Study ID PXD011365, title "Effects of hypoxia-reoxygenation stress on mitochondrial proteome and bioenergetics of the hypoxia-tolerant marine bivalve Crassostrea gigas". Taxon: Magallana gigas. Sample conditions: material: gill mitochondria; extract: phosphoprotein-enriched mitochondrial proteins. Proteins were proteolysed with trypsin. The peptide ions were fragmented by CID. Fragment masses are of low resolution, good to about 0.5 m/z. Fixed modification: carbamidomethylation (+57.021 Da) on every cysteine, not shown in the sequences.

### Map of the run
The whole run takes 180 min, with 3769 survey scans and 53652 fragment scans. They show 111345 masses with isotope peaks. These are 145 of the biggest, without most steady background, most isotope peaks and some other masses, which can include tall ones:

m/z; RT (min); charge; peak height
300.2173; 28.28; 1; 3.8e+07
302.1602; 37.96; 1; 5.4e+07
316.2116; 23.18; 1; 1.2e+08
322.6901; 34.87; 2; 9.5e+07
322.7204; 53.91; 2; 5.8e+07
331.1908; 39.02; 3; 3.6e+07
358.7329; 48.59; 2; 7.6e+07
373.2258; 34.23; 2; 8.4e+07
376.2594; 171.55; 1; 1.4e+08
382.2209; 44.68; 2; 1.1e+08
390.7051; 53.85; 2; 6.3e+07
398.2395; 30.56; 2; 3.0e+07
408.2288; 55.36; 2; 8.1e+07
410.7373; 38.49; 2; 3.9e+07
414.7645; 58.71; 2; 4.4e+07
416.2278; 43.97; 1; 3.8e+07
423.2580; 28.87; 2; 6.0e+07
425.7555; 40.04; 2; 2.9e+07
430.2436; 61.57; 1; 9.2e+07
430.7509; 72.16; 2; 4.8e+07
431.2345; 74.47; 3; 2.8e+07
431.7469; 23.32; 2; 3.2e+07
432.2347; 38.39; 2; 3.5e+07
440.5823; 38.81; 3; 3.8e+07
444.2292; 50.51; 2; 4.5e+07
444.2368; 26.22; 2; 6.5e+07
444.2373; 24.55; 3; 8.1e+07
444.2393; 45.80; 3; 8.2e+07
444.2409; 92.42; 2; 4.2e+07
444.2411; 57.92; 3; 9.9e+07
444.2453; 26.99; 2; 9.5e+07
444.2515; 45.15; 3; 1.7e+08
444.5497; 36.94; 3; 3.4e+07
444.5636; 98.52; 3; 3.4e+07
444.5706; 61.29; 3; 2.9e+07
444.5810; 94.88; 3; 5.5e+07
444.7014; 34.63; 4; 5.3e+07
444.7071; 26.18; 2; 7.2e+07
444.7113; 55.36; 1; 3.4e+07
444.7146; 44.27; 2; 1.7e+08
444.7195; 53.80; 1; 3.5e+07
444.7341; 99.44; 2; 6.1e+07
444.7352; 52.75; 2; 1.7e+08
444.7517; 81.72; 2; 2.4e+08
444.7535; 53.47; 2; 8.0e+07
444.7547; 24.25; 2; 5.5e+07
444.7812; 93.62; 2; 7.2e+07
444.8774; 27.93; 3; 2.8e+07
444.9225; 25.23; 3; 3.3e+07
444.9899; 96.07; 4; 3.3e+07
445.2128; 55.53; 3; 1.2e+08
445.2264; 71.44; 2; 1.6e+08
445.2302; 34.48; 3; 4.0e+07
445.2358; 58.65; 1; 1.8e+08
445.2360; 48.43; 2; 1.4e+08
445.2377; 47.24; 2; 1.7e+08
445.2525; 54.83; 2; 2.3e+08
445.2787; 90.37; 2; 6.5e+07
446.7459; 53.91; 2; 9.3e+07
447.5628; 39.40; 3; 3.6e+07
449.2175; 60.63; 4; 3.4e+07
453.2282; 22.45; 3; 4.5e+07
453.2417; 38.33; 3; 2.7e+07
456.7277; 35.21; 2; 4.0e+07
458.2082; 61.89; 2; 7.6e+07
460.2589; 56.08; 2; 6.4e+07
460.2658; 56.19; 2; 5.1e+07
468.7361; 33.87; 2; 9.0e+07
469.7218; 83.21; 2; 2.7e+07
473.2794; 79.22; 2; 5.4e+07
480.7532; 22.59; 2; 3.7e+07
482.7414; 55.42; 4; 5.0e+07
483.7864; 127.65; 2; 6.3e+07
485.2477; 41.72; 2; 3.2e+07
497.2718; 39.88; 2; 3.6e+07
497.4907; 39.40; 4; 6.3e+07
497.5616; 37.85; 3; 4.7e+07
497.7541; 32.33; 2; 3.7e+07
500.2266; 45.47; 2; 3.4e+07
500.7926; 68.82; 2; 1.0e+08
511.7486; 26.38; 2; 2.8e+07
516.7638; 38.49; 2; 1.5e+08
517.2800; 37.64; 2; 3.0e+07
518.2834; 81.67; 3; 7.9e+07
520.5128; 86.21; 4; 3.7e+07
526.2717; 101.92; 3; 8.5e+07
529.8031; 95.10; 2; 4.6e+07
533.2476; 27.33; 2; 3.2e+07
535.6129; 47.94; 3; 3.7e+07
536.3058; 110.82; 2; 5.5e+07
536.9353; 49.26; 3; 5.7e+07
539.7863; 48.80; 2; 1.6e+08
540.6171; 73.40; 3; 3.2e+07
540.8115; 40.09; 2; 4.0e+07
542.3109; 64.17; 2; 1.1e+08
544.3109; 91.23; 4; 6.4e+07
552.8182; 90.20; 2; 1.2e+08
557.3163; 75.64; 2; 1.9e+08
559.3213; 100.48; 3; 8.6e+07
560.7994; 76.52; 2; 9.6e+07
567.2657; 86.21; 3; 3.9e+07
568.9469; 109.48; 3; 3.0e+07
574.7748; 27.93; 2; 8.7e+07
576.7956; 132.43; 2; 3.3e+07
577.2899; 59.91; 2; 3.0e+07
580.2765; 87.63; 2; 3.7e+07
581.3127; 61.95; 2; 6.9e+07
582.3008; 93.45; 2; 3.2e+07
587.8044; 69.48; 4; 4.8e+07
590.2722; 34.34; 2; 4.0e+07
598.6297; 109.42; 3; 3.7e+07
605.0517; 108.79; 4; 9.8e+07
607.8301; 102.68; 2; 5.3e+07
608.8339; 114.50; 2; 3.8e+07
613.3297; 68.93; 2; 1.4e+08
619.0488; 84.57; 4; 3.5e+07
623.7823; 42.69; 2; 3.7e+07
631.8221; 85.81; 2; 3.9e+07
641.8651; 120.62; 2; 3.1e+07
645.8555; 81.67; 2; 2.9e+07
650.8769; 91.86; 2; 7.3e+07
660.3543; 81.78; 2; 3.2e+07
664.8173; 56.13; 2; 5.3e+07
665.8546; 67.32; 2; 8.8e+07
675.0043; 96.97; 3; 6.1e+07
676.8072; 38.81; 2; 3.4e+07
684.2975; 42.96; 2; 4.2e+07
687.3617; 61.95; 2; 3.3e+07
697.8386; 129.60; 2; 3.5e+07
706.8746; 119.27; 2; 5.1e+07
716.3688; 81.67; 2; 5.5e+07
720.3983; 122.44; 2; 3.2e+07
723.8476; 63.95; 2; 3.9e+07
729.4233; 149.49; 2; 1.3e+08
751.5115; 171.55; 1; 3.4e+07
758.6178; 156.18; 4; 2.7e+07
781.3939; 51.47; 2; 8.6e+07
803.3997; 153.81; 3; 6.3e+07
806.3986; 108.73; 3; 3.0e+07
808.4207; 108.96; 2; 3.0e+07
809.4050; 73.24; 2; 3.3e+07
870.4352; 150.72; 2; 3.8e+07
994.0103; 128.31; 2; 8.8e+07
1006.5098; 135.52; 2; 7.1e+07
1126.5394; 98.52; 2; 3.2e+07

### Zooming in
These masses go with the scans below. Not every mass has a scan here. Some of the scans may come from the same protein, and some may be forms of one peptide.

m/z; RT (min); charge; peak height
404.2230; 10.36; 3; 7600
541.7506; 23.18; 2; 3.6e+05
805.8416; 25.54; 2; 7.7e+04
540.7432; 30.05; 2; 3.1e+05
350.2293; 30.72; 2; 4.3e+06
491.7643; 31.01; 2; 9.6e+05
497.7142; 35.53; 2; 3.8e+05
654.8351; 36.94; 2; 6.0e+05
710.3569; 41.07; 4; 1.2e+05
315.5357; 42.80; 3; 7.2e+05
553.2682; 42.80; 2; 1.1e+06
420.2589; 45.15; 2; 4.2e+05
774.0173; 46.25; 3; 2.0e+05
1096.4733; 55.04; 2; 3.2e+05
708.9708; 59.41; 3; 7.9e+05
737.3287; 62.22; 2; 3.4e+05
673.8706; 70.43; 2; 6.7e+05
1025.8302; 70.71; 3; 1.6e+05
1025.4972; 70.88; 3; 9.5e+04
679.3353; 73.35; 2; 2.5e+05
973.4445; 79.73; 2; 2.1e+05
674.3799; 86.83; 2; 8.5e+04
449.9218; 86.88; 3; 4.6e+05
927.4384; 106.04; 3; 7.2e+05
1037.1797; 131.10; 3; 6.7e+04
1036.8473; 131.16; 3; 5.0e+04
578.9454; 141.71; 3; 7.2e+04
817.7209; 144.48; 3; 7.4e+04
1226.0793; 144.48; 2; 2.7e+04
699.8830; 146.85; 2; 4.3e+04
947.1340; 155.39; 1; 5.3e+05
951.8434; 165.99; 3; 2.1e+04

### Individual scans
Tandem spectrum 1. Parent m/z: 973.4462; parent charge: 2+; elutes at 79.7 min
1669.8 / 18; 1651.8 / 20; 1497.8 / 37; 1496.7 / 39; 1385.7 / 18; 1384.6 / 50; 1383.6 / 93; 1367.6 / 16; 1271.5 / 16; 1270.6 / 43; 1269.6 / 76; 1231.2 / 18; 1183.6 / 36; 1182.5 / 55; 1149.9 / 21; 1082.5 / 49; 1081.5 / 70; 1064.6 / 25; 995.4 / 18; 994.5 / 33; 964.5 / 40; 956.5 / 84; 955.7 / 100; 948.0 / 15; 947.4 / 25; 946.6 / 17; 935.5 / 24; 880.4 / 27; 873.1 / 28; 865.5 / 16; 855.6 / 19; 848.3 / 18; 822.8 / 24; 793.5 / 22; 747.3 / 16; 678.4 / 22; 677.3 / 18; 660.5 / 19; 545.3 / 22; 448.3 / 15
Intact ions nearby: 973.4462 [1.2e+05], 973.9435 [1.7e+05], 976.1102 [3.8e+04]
What each peak is: 448.3 -> y4 | 678.4 -> y6 | 793.5 -> y7 | 880.4 -> y8 | 994.5 -> y9 | 1081.5 -> y10 | 1182.5 -> y11 | 1269.6 -> y12 | 1383.6 -> y13 | 1496.7 -> y14 | 873.1 -> y16(2+) | 677.3 -> b6 | 865.5 -> b8 | 545.3 -> b5-H2O | 747.3 -> b7-NH3 | 848.3 -> b8-NH3 | 935.5 -> b9-NH3 | 1651.8 -> b16-NH3 | 660.5 -> b6-NH3 or y6-H2O | 964.5 -> p-H2O(2+) | 995.4 -> y9 iso1 | 1082.5 -> y10 iso1 | 1183.6 -> y11 iso1 | 1270.6 -> y12 iso1 | 1384.6 -> y13 iso1 | 1497.8 -> y14 iso1
Possible identities: {"SNTFLNSTSNSDTEGIMK": 0.99}

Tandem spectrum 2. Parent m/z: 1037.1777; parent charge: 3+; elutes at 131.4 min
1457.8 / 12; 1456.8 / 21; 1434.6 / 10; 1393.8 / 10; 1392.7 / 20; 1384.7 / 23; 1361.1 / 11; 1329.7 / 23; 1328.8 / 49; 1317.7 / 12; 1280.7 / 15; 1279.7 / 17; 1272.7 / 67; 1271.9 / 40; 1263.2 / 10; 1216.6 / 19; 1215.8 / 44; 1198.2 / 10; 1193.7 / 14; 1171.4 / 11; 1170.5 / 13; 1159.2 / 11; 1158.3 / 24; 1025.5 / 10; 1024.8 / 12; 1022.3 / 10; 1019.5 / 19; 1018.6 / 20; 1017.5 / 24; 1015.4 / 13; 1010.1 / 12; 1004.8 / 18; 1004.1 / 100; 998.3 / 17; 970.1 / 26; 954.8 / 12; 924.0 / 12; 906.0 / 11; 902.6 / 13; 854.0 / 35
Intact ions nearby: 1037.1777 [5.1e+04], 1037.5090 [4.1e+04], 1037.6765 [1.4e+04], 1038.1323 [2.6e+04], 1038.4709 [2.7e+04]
What each peak is: 970.1 -> y17(2+) | 1158.3 -> y20(2+) | 1215.8 -> y21(2+) | 1271.9 -> y22(2+) | 1328.8 -> y23(2+) | 1392.7 -> y24(2+) | 1456.8 -> y26(2+) | 1004.1 -> y27(3+) | 1170.5 -> b11 | 1317.7 -> b23(2+) or b12 | 1171.4 -> b11 iso1
Possible identities: {"VPGAQIIDCTDFTSLECQDKIIELSAGK as its M+1 isotope": 0.90}

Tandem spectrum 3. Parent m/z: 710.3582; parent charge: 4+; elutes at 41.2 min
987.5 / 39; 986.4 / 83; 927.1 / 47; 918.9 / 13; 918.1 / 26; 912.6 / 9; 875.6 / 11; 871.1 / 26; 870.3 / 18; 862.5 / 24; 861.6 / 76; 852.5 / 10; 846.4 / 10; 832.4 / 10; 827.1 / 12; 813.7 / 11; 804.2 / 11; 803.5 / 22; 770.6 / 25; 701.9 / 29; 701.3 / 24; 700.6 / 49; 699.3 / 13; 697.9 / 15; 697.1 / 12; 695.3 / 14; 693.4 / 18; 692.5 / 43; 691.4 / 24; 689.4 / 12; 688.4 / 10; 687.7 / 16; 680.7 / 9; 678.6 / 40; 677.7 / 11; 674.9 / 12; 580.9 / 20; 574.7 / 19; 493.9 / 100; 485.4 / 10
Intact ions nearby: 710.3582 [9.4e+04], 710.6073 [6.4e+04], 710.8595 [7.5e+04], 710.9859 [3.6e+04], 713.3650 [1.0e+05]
What each peak is: 832.4 -> y7 | 986.4 -> y9 | 493.9 -> y9(2+) | 846.4 -> y23(3+) | 485.4 -> b9(2+) | 770.6 -> b14(2+) | 827.1 -> b15(2+) | 927.1 -> b17(2+) | 861.6 -> b16-H2O(2+) | 987.5 -> y9 iso1
Possible identities: {"NTSKPSKPENEPTEISIPGQDANEKK": 0.90}

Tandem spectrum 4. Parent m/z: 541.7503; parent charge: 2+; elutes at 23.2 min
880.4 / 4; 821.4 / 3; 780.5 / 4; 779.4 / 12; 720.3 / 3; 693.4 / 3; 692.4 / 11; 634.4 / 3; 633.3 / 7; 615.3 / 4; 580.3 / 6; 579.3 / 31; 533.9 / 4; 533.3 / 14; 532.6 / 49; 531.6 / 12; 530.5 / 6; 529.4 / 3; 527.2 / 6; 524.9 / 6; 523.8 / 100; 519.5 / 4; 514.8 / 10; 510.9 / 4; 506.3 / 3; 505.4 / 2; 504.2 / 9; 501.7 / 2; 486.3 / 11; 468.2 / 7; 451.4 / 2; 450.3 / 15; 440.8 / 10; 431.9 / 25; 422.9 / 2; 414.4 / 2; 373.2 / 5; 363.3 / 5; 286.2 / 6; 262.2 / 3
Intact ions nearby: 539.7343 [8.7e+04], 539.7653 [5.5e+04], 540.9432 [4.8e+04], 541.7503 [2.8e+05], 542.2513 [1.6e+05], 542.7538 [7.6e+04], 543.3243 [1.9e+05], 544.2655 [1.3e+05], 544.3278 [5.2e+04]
What each peak is: 262.2 -> y2 | 363.3 -> y3 | 450.3 -> y4 | 579.3 -> y5 | 692.4 -> y6 | 779.4 -> y7 | 440.8 -> y8(2+) | 504.2 -> b5 | 633.3 -> b6 | 720.3 -> b7 | 821.4 -> b8 | 431.9 -> y8-H2O(2+) | 286.2 -> b3-H2O | 373.2 -> b4-H2O | 486.3 -> b5-H2O | 615.3 -> b6-H2O | 532.6 -> p-H2O(2+) | 451.4 -> y4 iso1 | 505.4 -> b5 iso1 | 580.3 -> y5 iso1 | 634.4 -> b6 iso1 | 693.4 -> y6 iso1 | 780.5 -> y7 iso1
Possible identities: {"DSTSLESTSR": 0.99}

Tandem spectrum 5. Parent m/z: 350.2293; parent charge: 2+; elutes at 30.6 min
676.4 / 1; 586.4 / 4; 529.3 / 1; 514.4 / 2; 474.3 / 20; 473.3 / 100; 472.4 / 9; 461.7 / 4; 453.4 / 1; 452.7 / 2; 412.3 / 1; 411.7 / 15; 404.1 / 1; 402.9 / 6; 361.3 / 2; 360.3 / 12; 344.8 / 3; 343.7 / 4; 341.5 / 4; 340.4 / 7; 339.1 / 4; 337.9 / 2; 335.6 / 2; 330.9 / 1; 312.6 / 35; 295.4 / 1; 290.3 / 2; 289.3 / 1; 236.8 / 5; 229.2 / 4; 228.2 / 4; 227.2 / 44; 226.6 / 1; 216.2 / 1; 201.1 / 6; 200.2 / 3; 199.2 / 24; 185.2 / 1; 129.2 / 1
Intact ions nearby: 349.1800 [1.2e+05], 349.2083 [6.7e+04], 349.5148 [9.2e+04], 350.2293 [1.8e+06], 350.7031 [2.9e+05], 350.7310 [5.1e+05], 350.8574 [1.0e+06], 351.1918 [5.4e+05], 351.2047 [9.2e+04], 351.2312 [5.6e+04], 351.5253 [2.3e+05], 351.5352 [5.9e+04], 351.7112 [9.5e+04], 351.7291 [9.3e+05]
What each peak is: no assignments
Possible identities: unassigned

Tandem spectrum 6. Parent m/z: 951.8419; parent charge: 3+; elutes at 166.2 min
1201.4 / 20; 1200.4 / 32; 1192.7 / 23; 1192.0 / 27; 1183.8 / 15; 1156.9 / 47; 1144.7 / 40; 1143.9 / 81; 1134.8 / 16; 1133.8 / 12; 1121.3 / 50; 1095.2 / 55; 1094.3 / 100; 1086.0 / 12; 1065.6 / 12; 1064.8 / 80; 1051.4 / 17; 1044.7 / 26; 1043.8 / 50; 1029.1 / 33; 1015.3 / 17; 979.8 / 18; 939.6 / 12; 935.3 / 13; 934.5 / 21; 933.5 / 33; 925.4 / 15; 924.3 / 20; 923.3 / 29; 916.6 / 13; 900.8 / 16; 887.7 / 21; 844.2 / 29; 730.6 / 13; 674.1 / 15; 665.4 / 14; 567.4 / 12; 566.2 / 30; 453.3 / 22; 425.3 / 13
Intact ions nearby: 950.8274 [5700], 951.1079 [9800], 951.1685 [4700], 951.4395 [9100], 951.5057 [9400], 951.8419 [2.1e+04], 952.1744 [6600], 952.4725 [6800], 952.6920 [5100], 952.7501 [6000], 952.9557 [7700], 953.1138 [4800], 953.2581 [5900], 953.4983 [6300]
What each peak is: no assignments
Possible identities: no confident match

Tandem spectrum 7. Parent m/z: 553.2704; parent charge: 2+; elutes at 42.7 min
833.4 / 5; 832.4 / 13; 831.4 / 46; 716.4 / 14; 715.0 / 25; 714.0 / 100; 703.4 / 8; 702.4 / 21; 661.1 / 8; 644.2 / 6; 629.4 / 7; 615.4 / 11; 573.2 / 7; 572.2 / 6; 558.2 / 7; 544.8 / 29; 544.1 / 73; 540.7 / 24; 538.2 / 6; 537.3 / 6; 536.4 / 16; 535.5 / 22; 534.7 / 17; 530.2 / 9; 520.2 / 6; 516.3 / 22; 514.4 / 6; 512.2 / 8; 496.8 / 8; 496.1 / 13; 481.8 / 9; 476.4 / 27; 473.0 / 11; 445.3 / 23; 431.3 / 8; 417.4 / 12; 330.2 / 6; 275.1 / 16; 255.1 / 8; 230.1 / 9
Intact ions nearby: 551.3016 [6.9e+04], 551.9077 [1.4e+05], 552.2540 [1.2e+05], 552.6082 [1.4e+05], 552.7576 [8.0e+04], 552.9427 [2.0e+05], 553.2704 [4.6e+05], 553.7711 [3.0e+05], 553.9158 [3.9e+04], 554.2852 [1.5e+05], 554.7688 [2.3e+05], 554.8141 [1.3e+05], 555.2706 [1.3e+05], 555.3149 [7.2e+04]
What each peak is: 445.3 -> y4 | 516.3 -> y5 | 629.4 -> y6 | 716.4 -> y7 | 831.4 -> y8 | 661.1 -> b6 | 572.2 -> b5-H2O | 573.2 -> b5-NH3 | 644.2 -> b6-NH3 | 275.1 -> y2 or b2 | 544.1 -> p-H2O(2+) | 832.4 -> y8 iso1
Possible identities: {"NCDSLAGLQK": 0.99}

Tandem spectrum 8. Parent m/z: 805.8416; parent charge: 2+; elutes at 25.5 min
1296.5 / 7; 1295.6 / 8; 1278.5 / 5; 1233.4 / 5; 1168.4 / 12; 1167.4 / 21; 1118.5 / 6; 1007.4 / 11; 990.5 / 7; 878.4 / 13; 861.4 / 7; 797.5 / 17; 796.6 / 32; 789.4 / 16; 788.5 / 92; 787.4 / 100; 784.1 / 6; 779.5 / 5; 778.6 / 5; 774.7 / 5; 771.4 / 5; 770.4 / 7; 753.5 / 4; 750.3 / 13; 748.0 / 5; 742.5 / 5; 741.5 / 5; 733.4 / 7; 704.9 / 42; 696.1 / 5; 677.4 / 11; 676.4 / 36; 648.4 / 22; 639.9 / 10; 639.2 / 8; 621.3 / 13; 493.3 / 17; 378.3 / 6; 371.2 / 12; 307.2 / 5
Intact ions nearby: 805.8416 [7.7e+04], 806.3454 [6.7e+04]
What each peak is: 307.2 -> y2 | 378.3 -> y3 | 493.3 -> y4 | 621.3 -> y5 | 750.3 -> y6 | 878.4 -> y7 | 1007.4 -> y8 | 1167.4 -> y9 | 1295.6 -> y10 | 648.4 -> y10(2+) | 704.9 -> y11(2+) | 733.4 -> b6 | 990.5 -> b8 | 1118.5 -> b9 | 1233.4 -> b10 | 1278.5 -> y10-NH3 | 639.2 -> y10-H2O(2+) | 796.6 -> p-H2O(2+) | 1168.4 -> y9 iso1 | 1296.5 -> y10 iso1
Possible identities: {"TTIQCEQEQDACK": 0.99}

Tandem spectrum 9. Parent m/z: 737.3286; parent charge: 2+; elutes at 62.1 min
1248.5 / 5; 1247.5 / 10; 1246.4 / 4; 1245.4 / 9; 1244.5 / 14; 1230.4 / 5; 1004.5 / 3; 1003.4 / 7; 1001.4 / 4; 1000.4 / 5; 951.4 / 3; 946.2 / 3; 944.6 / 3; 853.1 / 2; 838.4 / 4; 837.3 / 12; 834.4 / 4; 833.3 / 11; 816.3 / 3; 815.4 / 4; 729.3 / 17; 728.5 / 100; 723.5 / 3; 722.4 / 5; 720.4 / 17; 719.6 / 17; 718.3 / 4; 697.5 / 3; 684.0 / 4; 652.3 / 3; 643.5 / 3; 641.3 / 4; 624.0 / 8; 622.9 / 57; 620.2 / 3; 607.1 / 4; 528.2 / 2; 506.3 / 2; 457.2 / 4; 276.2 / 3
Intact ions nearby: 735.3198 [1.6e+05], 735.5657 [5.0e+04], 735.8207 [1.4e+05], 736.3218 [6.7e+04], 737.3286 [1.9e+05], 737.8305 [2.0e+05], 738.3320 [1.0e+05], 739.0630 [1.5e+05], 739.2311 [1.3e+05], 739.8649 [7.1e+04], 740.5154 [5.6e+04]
What each peak is: 276.2 -> y2 | 506.3 -> y4 | 722.4 -> y6 | 837.3 -> y7 | 1000.4 -> y8 | 1244.5 -> y10 | 622.9 -> y10(2+) | 457.2 -> b4-NH3 | 620.2 -> b5-NH3 | 951.4 -> b8-NH3 | 728.5 -> p-H2O(2+) | 838.4 -> y7 iso1 | 1001.4 -> y8 iso1 | 1245.4 -> y10 iso1
Possible identities: {"QTPFYDDTTETR": 0.99}

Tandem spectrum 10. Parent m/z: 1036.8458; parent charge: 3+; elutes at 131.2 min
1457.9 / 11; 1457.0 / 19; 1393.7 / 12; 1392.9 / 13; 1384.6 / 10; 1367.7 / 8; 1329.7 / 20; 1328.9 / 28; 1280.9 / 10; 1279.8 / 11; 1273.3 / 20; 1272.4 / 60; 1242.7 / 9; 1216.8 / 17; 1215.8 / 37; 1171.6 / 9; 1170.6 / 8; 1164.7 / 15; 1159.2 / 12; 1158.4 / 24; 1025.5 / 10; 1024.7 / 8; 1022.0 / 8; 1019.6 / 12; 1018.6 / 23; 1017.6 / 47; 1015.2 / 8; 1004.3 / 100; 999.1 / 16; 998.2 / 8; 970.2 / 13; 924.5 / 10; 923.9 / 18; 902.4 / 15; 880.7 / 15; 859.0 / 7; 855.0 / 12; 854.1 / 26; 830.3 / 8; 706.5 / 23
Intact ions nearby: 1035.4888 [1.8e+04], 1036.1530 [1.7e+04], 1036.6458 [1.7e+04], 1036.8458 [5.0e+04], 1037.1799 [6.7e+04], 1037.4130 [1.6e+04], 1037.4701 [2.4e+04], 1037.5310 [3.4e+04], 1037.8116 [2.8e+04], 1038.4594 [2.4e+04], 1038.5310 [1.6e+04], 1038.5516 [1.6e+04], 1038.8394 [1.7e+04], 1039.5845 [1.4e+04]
What each peak is: 970.2 -> y17(2+) | 1158.4 -> y20(2+) | 1215.8 -> y21(2+) | 1272.4 -> y22(2+) | 1328.9 -> y23(2+) | 1392.9 -> y24(2+) | 1457.0 -> y26(2+) | 1170.6 -> b11
Possible identities: {"VPGAQIIDCTDFTSLECQDKIIELSAGK": 0.90}

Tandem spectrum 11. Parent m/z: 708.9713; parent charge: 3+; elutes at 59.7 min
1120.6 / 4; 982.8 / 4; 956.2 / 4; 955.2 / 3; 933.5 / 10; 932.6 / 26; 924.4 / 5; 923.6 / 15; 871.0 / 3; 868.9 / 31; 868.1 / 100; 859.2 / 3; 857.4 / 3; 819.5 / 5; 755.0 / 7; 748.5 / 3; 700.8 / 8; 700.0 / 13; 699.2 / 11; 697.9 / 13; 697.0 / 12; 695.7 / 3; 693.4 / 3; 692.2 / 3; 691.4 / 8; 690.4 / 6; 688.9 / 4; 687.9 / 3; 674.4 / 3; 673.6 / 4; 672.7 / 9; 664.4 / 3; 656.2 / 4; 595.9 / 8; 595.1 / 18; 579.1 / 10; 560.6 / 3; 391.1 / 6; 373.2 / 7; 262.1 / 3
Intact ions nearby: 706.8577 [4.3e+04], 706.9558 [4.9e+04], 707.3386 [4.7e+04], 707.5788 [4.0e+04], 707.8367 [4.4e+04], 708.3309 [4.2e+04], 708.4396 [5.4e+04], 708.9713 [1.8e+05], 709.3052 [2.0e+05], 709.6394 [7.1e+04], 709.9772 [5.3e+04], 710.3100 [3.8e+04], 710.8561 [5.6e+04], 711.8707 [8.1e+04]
What each peak is: 697.9 -> y10(2+) | 755.0 -> y11(2+) | 868.1 -> y13(2+) | 579.1 -> y13(3+) | 932.6 -> y14(2+) | 982.8 -> y15(2+) | 262.1 -> b2 | 391.1 -> b3 | 688.9 -> y10-H2O(2+) | 923.6 -> y14-H2O(2+) | 373.2 -> b3-H2O
Possible identities: {"CTEPENFQYHCLENQR": 0.90}

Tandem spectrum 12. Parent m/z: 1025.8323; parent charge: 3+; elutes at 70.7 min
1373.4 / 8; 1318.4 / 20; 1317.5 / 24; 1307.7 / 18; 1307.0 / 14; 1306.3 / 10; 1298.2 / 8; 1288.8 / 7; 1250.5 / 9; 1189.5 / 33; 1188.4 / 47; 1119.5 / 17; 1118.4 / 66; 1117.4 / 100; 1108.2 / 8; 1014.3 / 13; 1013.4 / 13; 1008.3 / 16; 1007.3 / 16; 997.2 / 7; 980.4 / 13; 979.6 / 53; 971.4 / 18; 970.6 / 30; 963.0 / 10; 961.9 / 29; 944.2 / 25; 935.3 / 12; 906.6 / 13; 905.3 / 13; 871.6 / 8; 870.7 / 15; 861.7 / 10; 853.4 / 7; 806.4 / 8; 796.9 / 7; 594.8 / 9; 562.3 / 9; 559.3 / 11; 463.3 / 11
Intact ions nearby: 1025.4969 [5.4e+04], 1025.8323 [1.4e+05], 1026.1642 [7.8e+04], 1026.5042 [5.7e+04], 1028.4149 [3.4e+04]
What each peak is: 463.3 -> y4 | 562.3 -> y5 | 905.3 -> y8 | 1117.4 -> y10 | 559.3 -> y10(2+) | 1188.4 -> y11 | 594.8 -> y11(2+) | 1317.5 -> y12 | 853.4 -> y16(2+) | 961.9 -> y18(2+) | 997.2 -> y19(2+) | 1373.4 -> y26(2+) | 944.2 -> b18(2+) | 979.6 -> b19(2+) | 1307.0 -> b25(2+) | 970.6 -> b19-H2O(2+) | 1118.4 -> y10 iso1 | 1189.5 -> y11 iso1 | 1318.4 -> y12 iso1
Possible identities: {"SLKPVSNENIASESTSLEAPDSQQVSNDK as its M+1 isotope": 0.85, "anything else": 0.15}

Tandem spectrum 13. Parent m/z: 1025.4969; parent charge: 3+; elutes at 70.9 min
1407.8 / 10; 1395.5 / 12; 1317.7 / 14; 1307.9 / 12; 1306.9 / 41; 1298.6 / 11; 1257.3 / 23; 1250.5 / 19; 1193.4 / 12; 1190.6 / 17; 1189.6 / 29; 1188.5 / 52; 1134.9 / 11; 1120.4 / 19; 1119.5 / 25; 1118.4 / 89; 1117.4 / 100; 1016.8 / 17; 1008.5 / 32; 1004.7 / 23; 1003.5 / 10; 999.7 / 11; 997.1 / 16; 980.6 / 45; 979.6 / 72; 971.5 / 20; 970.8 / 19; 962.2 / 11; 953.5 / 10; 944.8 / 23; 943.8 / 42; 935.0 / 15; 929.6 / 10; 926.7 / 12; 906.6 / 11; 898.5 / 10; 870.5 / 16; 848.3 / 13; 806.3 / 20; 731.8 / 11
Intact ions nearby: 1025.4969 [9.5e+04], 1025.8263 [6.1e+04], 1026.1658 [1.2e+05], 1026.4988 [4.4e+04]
What each peak is: 1117.4 -> y10 | 1188.5 -> y11 | 1317.7 -> y12 | 997.1 -> y19(2+) | 943.8 -> b18(2+) | 979.6 -> b19(2+) | 1193.4 -> b23(2+) | 1257.3 -> b24(2+) | 1306.9 -> b25(2+) | 870.5 -> b17-H2O(2+) | 935.0 -> b18-H2O(2+) | 1118.4 -> y10 iso1 | 1189.6 -> y11 iso1
Possible identities: {"SLKPVSNENIASESTSLEAPDSQQVSNDK": 0.90}

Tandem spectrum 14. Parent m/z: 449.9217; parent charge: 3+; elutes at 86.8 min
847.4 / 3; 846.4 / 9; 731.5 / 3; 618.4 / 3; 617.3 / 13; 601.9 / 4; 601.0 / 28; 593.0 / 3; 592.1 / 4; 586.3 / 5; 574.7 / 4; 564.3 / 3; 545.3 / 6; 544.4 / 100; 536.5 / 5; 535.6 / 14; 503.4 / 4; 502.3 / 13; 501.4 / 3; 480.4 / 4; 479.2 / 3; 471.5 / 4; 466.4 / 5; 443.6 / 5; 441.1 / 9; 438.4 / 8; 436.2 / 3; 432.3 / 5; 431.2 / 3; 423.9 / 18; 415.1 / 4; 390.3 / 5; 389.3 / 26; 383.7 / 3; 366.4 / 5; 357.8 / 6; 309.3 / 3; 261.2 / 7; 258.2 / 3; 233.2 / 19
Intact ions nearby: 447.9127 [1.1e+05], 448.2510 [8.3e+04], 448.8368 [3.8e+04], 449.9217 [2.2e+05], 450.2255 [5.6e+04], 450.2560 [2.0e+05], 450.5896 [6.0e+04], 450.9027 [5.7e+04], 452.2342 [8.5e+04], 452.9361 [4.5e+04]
What each peak is: 544.4 -> y9(2+) | 601.0 -> y10(2+) | 261.2 -> b2 | 258.2 -> y2-H2O | 233.2 -> a2 | 389.3 -> y3 or b3 | 423.9 -> y7(2+) or b7(2+) | 502.3 -> y4 or b4 | 617.3 -> y5 or b5 | 846.4 -> y7 or b7
Possible identities: {"FIKLDNDLLEK": 0.99}

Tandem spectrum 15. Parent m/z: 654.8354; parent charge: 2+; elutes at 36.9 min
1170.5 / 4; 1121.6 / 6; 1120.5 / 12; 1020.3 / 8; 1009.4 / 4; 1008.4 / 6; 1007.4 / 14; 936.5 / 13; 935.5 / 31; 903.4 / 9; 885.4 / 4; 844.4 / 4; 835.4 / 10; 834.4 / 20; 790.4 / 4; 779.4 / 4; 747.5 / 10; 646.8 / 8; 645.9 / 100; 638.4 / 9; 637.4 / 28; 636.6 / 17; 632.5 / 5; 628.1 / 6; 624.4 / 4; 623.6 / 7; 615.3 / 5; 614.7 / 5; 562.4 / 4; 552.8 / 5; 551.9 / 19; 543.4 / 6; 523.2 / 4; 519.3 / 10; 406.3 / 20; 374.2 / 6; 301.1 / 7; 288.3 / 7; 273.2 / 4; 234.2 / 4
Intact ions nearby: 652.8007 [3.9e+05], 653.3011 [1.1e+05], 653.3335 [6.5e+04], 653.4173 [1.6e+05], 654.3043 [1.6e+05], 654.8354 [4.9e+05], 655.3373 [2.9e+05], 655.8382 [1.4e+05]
What each peak is: 234.2 -> y2 | 406.3 -> y4 | 519.3 -> y5 | 632.5 -> y6 | 747.5 -> y7 | 834.4 -> y8 | 935.5 -> y9 | 1120.5 -> y11 | 374.2 -> b4 | 790.4 -> b8 | 903.4 -> b9 | 288.3 -> y3-NH3 | 615.3 -> y6-NH3 | 551.9 -> y11-H2O(2+) | 885.4 -> b9-H2O | 645.9 -> p-H2O(2+) | 835.4 -> y8 iso1 | 936.5 -> y9 iso1 | 1121.6 -> y11 iso1
Possible identities: {"TSGQTSDIITASK": 0.99}

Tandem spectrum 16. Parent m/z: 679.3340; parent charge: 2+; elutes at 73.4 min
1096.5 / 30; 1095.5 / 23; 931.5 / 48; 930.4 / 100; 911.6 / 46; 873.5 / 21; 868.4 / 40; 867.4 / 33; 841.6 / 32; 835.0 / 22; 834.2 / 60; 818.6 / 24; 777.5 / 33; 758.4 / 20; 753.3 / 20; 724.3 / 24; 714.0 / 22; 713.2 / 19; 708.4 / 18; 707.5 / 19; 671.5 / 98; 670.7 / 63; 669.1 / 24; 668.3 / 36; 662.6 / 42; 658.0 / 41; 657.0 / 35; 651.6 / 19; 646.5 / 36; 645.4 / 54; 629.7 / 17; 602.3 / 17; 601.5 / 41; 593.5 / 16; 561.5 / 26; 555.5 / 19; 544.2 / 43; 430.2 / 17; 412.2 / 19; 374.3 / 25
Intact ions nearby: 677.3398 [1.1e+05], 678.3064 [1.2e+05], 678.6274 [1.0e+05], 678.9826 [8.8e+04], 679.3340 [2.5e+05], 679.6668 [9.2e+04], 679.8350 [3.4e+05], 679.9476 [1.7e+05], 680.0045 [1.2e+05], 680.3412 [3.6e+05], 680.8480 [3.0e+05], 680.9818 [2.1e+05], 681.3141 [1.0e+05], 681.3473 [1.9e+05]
What each peak is: 753.3 -> y7 | 867.4 -> y8 | 1095.5 -> y10 | 629.7 -> y11(2+) | 777.5 -> b7 | 834.2 -> b8 | 670.7 -> p-H2O(2+)
Possible identities: {"VYDINGDGYITK": 0.99}

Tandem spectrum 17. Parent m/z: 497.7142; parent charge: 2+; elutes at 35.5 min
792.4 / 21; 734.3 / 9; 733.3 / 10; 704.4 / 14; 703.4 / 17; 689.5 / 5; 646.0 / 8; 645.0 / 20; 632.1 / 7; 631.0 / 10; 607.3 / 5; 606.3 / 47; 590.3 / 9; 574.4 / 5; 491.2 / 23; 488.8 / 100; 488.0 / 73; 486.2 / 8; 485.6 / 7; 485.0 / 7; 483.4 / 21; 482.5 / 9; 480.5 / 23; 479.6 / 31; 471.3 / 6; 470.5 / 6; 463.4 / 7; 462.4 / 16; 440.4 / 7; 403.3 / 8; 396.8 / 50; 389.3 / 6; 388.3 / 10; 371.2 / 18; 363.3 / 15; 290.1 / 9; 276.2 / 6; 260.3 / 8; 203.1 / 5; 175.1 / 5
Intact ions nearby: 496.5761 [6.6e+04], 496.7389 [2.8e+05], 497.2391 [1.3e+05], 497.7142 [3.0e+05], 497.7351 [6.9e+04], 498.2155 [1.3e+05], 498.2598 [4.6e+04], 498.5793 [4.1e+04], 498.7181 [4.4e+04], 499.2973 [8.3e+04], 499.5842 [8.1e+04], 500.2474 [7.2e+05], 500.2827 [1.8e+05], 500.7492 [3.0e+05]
What each peak is: 276.2 -> y2 | 363.3 -> y3 | 491.2 -> y4 | 606.3 -> y5 | 792.4 -> y6 | 396.8 -> y6(2+) | 440.4 -> y7(2+) | 203.1 -> b2 | 371.2 -> b3-H2O | 486.2 -> b4-H2O | 488.8 -> p-H2O(2+) | 607.3 -> y5 iso1
Possible identities: {"DSWDQSTR": 0.99}

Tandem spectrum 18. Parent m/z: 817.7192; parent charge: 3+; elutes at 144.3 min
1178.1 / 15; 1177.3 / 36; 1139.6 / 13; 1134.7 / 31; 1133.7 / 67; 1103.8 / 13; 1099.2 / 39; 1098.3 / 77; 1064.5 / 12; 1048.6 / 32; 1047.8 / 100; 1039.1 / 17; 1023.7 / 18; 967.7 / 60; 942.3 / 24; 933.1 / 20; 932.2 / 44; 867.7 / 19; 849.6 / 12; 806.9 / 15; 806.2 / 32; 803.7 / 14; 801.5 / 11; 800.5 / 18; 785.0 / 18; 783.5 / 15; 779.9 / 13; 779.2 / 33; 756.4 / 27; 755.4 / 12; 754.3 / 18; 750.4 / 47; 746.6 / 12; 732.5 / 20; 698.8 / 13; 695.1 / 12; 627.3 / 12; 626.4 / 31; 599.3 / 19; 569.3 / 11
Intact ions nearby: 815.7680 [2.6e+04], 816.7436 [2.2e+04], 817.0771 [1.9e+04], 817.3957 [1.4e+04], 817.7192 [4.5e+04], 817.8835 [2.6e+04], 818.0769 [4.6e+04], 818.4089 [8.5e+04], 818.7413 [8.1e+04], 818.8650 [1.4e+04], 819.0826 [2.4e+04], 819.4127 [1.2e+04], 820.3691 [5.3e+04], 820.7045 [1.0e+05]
What each peak is: 569.3 -> y4 | 626.4 -> y5 | 754.3 -> y6 | 1177.3 -> y9 | 1064.5 -> b9 | 849.6 -> b14(2+) | 942.3 -> b16(2+) | 1023.7 -> b17(2+) | 1103.8 -> b18(2+) | 627.3 -> y5 iso1 | 755.4 -> y6 iso1 | 1178.1 -> y9 iso1
Possible identities: {"QTM[Oxidation]TLEICAPIFYLQGYCAR": 0.90}

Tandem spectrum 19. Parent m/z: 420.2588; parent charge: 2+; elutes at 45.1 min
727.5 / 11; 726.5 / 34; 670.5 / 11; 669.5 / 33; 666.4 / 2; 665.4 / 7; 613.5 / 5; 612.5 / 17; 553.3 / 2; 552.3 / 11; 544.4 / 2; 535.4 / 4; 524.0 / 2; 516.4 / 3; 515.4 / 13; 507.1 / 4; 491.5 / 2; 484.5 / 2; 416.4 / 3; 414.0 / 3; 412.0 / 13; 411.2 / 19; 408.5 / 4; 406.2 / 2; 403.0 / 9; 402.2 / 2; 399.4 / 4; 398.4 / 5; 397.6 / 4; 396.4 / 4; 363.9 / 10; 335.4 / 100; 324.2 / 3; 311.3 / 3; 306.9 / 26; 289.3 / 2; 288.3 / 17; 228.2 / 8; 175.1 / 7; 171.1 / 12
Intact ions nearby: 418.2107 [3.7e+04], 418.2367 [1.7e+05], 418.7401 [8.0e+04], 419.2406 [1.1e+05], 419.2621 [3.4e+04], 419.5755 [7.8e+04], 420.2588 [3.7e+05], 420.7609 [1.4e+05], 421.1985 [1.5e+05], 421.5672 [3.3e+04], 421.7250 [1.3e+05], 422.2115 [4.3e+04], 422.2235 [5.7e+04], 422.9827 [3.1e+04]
What each peak is: 175.1 -> y1 | 288.3 -> y2 | 416.4 -> y3 | 515.4 -> y4 | 612.5 -> y5 | 306.9 -> y5(2+) | 669.5 -> y6 | 335.4 -> y6(2+) | 726.5 -> y7 | 363.9 -> y7(2+) | 171.1 -> b2 | 228.2 -> b3 | 552.3 -> b6 | 665.4 -> b7 | 398.4 -> y3-H2O | 406.2 -> b5-H2O | 535.4 -> b6-NH3 | 411.2 -> p-H2O(2+) | 516.4 -> y4 iso1 | 553.3 -> b6 iso1 | 613.5 -> y5 iso1 | 666.4 -> b7 iso1 | 670.5 -> y6 iso1 | 727.5 -> y7 iso1
Possible identities: {"LGGPVQLR": 0.99}

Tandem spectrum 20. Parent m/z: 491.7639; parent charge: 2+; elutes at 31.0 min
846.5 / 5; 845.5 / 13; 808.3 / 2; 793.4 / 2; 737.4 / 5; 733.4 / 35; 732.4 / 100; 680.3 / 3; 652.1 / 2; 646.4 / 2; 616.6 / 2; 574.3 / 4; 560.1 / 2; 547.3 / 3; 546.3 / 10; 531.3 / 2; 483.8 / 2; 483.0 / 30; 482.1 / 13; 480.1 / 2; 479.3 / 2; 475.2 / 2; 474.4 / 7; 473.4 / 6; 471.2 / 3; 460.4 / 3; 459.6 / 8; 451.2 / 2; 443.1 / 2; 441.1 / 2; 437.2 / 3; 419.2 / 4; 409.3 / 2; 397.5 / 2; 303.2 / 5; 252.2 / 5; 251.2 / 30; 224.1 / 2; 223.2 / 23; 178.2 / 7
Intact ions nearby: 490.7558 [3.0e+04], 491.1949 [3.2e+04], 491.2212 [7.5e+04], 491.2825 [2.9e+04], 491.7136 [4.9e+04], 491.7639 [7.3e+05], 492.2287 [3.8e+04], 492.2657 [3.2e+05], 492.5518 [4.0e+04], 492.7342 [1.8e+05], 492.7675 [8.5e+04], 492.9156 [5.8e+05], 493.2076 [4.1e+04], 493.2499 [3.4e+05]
What each peak is: 546.3 -> y5 | 732.4 -> y6 | 845.5 -> y7 | 251.2 -> b2 | 437.2 -> b3 | 808.3 -> b7 | 419.2 -> b3-H2O | 223.2 -> a2 | 409.3 -> a3 | 483.0 -> p-H2O(2+) | 547.3 -> y5 iso1 | 733.4 -> y6 iso1 | 846.5 -> y7 iso1
Possible identities: {"HIWSQGVR": 0.99}

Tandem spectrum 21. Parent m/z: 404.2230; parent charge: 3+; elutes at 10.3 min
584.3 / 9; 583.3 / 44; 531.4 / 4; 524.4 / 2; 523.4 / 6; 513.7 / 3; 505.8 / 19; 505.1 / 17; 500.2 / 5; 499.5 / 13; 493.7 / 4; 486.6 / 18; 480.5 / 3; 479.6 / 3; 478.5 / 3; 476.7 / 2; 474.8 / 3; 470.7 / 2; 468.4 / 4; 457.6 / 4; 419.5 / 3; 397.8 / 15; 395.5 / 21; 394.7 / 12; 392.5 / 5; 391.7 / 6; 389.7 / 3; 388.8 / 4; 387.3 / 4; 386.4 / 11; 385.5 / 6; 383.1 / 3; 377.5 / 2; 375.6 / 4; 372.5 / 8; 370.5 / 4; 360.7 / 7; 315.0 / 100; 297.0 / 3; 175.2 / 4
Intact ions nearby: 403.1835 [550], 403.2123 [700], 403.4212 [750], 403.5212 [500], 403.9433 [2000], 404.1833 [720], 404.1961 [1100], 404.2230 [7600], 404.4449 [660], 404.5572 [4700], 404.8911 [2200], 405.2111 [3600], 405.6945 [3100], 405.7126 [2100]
What each peak is: 175.2 -> y1 | 531.4 -> y4 | 315.0 -> y5(2+) | 372.5 -> y6(2+) | 468.4 -> b4 | 583.3 -> b5 | 584.3 -> b5 iso1
Possible identities: {"RPVDDPEVKR": 0.55, "anything else": 0.45}

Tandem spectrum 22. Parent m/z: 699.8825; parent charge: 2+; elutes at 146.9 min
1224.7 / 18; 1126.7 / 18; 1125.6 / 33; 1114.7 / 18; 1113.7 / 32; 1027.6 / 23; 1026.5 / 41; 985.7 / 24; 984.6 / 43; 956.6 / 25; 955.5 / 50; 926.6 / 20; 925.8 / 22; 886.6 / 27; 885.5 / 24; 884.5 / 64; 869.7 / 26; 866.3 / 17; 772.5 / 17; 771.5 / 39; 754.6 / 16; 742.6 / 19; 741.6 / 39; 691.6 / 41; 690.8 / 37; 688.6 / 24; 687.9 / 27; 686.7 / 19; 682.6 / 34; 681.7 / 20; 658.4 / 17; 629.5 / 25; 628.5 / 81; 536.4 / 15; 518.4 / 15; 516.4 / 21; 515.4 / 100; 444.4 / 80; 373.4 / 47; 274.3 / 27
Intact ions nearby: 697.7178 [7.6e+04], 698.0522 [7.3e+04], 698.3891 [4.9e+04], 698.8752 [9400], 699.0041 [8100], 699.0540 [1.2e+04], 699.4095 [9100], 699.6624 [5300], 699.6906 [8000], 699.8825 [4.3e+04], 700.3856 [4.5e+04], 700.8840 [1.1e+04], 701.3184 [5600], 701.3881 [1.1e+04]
What each peak is: 274.3 -> y2 | 373.4 -> y3 | 444.4 -> y4 | 515.4 -> y5 | 628.5 -> y6 | 741.6 -> y7 | 869.7 -> y8 | 984.6 -> y9 | 1113.7 -> y10 | 658.4 -> b6 | 771.5 -> b7 | 884.5 -> b8 | 955.5 -> b9 | 1026.5 -> b10 | 1125.6 -> b11 | 1224.7 -> b12 | 690.8 -> p-H2O(2+) | 516.4 -> y5 iso1 | 629.5 -> y6 iso1 | 742.6 -> y7 iso1 | 772.5 -> b7 iso1 | 885.5 -> b8 iso1 | 956.6 -> b9 iso1 | 985.7 -> y9 iso1 | 1027.6 -> b10 iso1 | 1114.7 -> y10 iso1 | 1126.7 -> b11 iso1
Possible identities: {"DGLEDQLLAAVVR": 0.99}

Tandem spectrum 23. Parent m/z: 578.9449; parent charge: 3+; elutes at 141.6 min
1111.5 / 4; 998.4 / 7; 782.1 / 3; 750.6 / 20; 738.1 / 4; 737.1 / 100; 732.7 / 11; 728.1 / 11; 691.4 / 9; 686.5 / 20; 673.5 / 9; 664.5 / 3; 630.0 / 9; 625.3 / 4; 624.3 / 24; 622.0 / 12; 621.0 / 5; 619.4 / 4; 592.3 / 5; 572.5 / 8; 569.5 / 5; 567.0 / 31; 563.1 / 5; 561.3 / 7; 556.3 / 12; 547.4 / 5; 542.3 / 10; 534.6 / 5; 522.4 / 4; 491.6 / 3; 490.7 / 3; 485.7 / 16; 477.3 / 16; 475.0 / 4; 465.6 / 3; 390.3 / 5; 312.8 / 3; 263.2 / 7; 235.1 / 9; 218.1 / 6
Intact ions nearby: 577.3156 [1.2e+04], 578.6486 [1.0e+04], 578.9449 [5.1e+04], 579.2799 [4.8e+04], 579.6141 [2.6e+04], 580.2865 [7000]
What each peak is: 218.1 -> y2 | 390.3 -> y4 | 477.3 -> y5 | 624.3 -> y6 | 312.8 -> y6(2+) | 572.5 -> y10(2+) | 622.0 -> y11(2+) | 686.5 -> y12(2+) | 737.1 -> y13(2+) | 263.2 -> b2 | 592.3 -> b5 | 998.4 -> b8 | 1111.5 -> b9 | 556.3 -> b9(2+) | 630.0 -> b10(2+) | 673.5 -> b11(2+) | 728.1 -> y13-H2O(2+) | 547.4 -> b9-H2O(2+) | 621.0 -> b10-H2O(2+) | 750.6 -> b13-H2O(2+) | 235.1 -> a2 | 625.3 -> y6 iso1
Possible identities: {"DFTEVYDKLFSGDAK": 0.99}

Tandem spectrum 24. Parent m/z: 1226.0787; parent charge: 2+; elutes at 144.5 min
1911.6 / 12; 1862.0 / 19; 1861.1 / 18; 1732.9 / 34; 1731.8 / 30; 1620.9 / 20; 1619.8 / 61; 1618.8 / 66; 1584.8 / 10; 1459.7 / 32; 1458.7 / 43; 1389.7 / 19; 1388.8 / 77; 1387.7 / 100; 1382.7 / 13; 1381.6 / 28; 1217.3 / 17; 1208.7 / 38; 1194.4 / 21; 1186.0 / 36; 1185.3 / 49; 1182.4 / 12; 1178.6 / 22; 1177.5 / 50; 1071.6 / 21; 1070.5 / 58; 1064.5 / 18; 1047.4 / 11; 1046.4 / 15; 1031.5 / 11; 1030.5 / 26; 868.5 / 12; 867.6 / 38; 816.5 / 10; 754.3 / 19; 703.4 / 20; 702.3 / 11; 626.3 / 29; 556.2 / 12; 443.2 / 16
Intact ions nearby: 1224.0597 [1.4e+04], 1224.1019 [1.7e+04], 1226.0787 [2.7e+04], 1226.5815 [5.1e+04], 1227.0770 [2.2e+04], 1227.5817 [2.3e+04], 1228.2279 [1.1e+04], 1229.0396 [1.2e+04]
The same neutral mass as scan 18, in a different charge state and at about the same time. Shared peaks include that scan's b9, y5, y6 and y9.
What each peak is: 626.3 -> y5 | 754.3 -> y6 | 867.6 -> y7 | 1030.5 -> y8 | 1177.5 -> y9 | 1387.7 -> y11 | 1458.7 -> y12 | 1618.8 -> y13 | 1731.8 -> y14 | 1064.5 -> b9 | 1584.8 -> b13 | 702.3 -> b6-H2O | 703.4 -> b6-NH3 | 816.5 -> b7-NH3 | 1046.4 -> b9-H2O | 1217.3 -> p-H2O(2+) | 868.5 -> y7 iso1 | 1031.5 -> y8 iso1 | 1178.6 -> y9 iso1 | 1388.8 -> y11 iso1 | 1459.7 -> y12 iso1 | 1619.8 -> y13 iso1 | 1732.9 -> y14 iso1
Possible identities: {"QTM[Oxidation]TLEICAPIFYLQGYCAR": 0.99}

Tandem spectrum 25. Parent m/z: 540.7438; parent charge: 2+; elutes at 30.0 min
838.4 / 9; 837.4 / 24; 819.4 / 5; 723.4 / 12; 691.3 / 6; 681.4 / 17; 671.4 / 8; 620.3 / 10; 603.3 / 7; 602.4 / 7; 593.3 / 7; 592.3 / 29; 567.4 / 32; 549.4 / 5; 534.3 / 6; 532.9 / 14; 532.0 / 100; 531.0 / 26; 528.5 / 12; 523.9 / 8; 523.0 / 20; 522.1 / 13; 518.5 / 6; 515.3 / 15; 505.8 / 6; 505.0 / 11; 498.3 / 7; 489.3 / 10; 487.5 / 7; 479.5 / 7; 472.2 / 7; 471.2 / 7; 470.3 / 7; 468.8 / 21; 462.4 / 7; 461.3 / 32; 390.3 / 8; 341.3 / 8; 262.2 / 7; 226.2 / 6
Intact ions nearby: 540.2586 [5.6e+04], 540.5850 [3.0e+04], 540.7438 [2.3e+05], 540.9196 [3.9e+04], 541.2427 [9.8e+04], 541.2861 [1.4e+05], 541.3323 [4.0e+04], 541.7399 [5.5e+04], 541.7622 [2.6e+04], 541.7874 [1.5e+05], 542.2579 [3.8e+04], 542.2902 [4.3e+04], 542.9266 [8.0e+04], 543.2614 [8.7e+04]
What each peak is: 262.2 -> y2 | 390.3 -> y3 | 461.3 -> y4 | 592.3 -> y5 | 723.4 -> y6 | 837.4 -> y7 | 468.8 -> y8(2+) | 489.3 -> b5 | 620.3 -> b6 | 691.3 -> b7 | 226.2 -> b3-H2O | 341.3 -> b4-NH3 | 472.2 -> b5-NH3 | 602.4 -> b6-H2O | 603.3 -> b6-NH3 | 532.0 -> p-H2O(2+) | 462.4 -> y4 iso1 | 593.3 -> y5 iso1 | 838.4 -> y7 iso1
Possible identities: {"GSVNMMAQDK": 0.99}

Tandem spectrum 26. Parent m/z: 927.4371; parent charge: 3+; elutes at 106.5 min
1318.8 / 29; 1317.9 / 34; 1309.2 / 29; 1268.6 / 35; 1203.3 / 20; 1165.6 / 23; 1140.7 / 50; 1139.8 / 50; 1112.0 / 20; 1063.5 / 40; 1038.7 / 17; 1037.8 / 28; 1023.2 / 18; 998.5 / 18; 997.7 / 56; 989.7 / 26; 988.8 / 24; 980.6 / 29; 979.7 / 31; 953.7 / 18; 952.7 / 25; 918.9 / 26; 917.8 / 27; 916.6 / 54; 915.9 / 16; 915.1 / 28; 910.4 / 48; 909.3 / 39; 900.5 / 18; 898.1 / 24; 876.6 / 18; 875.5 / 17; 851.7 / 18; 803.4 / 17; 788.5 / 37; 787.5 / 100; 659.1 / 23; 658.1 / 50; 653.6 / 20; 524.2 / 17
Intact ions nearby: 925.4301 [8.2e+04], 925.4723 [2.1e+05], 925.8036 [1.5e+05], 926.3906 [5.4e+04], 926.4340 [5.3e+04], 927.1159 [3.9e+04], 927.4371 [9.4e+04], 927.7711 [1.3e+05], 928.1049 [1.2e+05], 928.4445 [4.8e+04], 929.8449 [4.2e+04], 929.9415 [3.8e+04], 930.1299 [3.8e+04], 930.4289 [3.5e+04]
What each peak is: 1112.0 -> y20(2+) | 875.5 -> b9 | 910.4 -> b17(2+) | 1317.9 -> b25(2+)
Possible identities: {"ISNSVGFGIPHM[Oxidation]TVCDSQVGGYDVPK": 0.90}

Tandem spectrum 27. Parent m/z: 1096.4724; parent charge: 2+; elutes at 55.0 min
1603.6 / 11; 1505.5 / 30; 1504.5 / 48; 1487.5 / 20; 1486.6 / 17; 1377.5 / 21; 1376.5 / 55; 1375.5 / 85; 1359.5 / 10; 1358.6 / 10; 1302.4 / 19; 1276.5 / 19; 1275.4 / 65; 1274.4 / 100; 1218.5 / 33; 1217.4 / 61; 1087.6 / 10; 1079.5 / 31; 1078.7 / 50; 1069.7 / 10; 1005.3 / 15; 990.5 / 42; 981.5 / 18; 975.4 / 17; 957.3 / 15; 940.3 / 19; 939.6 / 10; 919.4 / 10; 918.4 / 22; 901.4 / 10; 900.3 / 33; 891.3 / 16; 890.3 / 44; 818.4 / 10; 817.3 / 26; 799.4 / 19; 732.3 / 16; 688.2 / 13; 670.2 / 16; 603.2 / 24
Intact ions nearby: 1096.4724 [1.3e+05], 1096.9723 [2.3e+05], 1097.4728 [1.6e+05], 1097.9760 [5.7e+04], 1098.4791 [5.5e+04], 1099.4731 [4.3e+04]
What each peak is: 603.2 -> y5 | 732.3 -> y6 | 890.3 -> y8 | 1005.3 -> y9 | 1217.4 -> y11 | 1274.4 -> y12 | 1375.5 -> y13 | 1504.5 -> y14 | 1603.6 -> y15 | 940.3 -> y17(2+) | 990.5 -> y18(2+) | 688.2 -> b6 | 817.3 -> b7 | 918.4 -> b8 | 975.4 -> b9 | 1302.4 -> b12 | 1486.6 -> y14-H2O | 1487.5 -> y14-NH3 | 981.5 -> y18-H2O(2+) | 670.2 -> b6-H2O | 799.4 -> b7-H2O | 900.3 -> b8-H2O | 957.3 -> b9-H2O | 1087.6 -> p-H2O(2+) | 818.4 -> b7 iso1 | 891.3 -> y8 iso1 | 901.4 -> b8-H2O iso1 | 919.4 -> b8 iso1 | 1218.5 -> y11 iso1 | 1275.4 -> y12 iso1 | 1376.5 -> y13 iso1 | 1505.5 -> y14 iso1
Possible identities: {"VLTCDVETGPDDGTENENAR": 0.99}

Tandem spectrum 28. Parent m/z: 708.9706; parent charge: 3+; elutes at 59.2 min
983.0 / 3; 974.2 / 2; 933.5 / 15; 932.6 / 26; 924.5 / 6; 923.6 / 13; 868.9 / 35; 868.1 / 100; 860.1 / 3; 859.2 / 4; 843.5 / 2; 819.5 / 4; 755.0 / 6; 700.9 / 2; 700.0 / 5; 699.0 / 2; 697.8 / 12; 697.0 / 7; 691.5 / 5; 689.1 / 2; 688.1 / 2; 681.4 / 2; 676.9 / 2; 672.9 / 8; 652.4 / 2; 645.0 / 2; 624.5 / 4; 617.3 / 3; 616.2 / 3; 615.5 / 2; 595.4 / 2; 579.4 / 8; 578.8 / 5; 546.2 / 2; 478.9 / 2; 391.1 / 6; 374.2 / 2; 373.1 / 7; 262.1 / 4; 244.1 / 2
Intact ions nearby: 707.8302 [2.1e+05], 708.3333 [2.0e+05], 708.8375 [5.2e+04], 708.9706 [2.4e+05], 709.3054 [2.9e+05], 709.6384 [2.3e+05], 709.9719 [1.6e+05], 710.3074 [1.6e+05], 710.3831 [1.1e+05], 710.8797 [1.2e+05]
Same precursor as scan 11. Recurring here: scan 11's b2, b3, y10(2+), y11(2+), y13(2+), y14(2+) and y15(2+).
What each peak is: 546.2 -> y4 | 624.5 -> y9(2+) | 697.8 -> y10(2+) | 755.0 -> y11(2+) | 868.1 -> y13(2+) | 932.6 -> y14(2+) | 983.0 -> y15(2+) | 262.1 -> b2 | 391.1 -> b3 | 923.6 -> y14-H2O(2+) | 244.1 -> b2-H2O | 373.1 -> b3-H2O | 374.2 -> b3-H2O iso1
Possible identities: {"CTEPENFQYHCLENQR": 0.90}

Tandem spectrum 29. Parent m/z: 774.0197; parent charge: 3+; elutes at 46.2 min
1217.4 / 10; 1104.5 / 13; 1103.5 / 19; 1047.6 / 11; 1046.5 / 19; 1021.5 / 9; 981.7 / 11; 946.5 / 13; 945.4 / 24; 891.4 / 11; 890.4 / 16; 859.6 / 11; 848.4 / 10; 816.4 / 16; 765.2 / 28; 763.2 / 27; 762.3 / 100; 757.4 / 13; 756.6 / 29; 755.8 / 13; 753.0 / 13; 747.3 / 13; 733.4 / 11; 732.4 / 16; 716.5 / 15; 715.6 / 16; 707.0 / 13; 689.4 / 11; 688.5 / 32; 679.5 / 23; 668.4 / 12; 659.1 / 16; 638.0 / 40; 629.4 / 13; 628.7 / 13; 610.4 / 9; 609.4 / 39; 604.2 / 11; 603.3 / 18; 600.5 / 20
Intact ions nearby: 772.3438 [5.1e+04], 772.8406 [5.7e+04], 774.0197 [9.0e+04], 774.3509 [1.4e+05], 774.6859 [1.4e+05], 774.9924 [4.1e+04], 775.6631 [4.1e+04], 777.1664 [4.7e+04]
Relative to scan 27, this peptide measures about 128.11 Da heavier. Shared peaks include that scan's y5, y6, y8 and y11. Moved by the same mass: that scan's b6 to 816.4 (b7 here), b7 to 945.4 (b8 here), b8 to 1046.5 (b9 here), b9 to 1103.5 (b10 here).
What each peak is: 603.3 -> y5 | 732.4 -> y6 | 890.4 -> y8 | 1217.4 -> y11 | 609.4 -> y11(2+) | 638.0 -> y12(2+) | 688.5 -> y13(2+) | 753.0 -> y14(2+) | 816.4 -> b7 | 945.4 -> b8 | 1046.5 -> b9 | 1103.5 -> b10 | 859.6 -> b16(2+) | 707.0 -> b13-H2O(2+) | 891.4 -> y8 iso1 | 946.5 -> b8 iso1 | 1047.6 -> b9 iso1 | 1104.5 -> b10 iso1
Possible identities: {"KVLTCDVETGPDDGTENENAR": 0.90}

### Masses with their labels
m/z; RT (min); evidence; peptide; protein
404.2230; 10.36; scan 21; RPVDDPEVKR (uncertain); Steroid 21-hydroxylase (A0A8W8IQX7), if the peptide is right
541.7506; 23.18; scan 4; DSTSLESTSR; Uncharacterized protein (A0A8W8JVJ6)
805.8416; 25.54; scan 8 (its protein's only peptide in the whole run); TTIQCEQEQDACK; Uncharacterized protein (K1PWZ5) (rests on one peptide)
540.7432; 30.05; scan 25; GSVNMMAQDK; Uncharacterized protein (A0A8W8MR14)
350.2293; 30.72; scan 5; unknown; -
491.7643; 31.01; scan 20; HIWSQGVR; Large ribosomal subunit protein eL31 (A0A8W8L8K5)
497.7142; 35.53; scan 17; DSWDQSTR; C2 domain-containing protein (A0A8W8L2T0)
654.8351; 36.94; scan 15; TSGQTSDIITASK; Uncharacterized protein (A0A8W8JVJ6)
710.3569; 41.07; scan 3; NTSKPSKPENEPTEISIPGQDANEKK; Uncharacterized protein (A0A8W8JVJ6)
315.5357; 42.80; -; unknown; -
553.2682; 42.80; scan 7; NCDSLAGLQK; Uncharacterized protein (A0A8W8JVJ6)
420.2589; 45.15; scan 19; LGGPVQLR; C2 domain-containing protein (A0A8W8L2T0)
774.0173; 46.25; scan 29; KVLTCDVETGPDDGTENENAR; Uncharacterized protein (A0A8W8JVJ6)
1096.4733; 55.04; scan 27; VLTCDVETGPDDGTENENAR; Uncharacterized protein (A0A8W8JVJ6)
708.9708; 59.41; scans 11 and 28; CTEPENFQYHCLENQR; Uncharacterized protein (A0A8W8JVJ6)
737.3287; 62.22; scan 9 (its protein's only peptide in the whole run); QTPFYDDTTETR; SSD domain-containing protein (A0A8W8IF13) (rests on one peptide)
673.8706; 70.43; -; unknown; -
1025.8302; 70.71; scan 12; SLKPVSNENIASESTSLEAPDSQQVSNDK as its M+1 isotope; Uncharacterized protein (A0A8W8JVJ6)
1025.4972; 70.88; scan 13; SLKPVSNENIASESTSLEAPDSQQVSNDK; Uncharacterized protein (A0A8W8JVJ6)
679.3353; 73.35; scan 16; VYDINGDGYITK; Sulfhydryl light chain (K1PT39)
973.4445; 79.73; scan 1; SNTFLNSTSNSDTEGIMK; Uncharacterized protein (A0A8W8JVJ6)
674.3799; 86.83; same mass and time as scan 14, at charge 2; FIKLDNDLLEK; Steroid 21-hydroxylase (A0A8W8IQX7)
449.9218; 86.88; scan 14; FIKLDNDLLEK; Steroid 21-hydroxylase (A0A8W8IQX7)
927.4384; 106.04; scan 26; ISNSVGFGIPHM[Oxidation]TVCDSQVGGYDVPK; Steroid 21-hydroxylase (A0A8W8IQX7)
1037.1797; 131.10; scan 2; VPGAQIIDCTDFTSLECQDKIIELSAGK as its M+1 isotope; rRNA methyltransferase 2, mitochondrial (A0A8W8N7E4)
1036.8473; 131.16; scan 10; VPGAQIIDCTDFTSLECQDKIIELSAGK; rRNA methyltransferase 2, mitochondrial (A0A8W8N7E4)
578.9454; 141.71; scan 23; DFTEVYDKLFSGDAK; Sulfhydryl light chain (K1PT39)
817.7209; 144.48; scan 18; QTM[Oxidation]TLEICAPIFYLQGYCAR; Uncharacterized protein (A0A8W8JVJ6)
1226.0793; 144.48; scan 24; QTM[Oxidation]TLEICAPIFYLQGYCAR; Uncharacterized protein (A0A8W8JVJ6)
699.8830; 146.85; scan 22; DGLEDQLLAAVVR; Dynein beta chain, ciliary (K1PAG1)
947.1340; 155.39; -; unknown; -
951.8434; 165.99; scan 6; unknown; -

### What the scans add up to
- Scans 1, 3, 4, 7, 11, 12, 13, 15, 18, 24, 27, 28 and 29: 10 peptides of Uncharacterized protein (A0A8W8JVJ6, Magallana gigas). These scans cover residues 52-97, 220-240, 275-284, 340-352, 375-392, 419-444 and 457-485 of its 719 residues.
- Scans 14 and 26: 2 peptides of Steroid 21-hydroxylase (A0A8W8IQX7, Magallana gigas). These scans cover residues 200-210 and 363-388 of its 499 residues. Scan 21 may belong here too.
- Scans 16 and 23: 2 peptides of Sulfhydryl light chain (CGI_10025417, K1PT39, Magallana gigas). These scans cover residues 51-65 and 110-121 of its 185 residues.
- Scans 17 and 19: 2 peptides of C2 domain-containing protein (A0A8W8L2T0, Magallana gigas). These scans cover residues 72-79 and 130-137 of its 763 residues.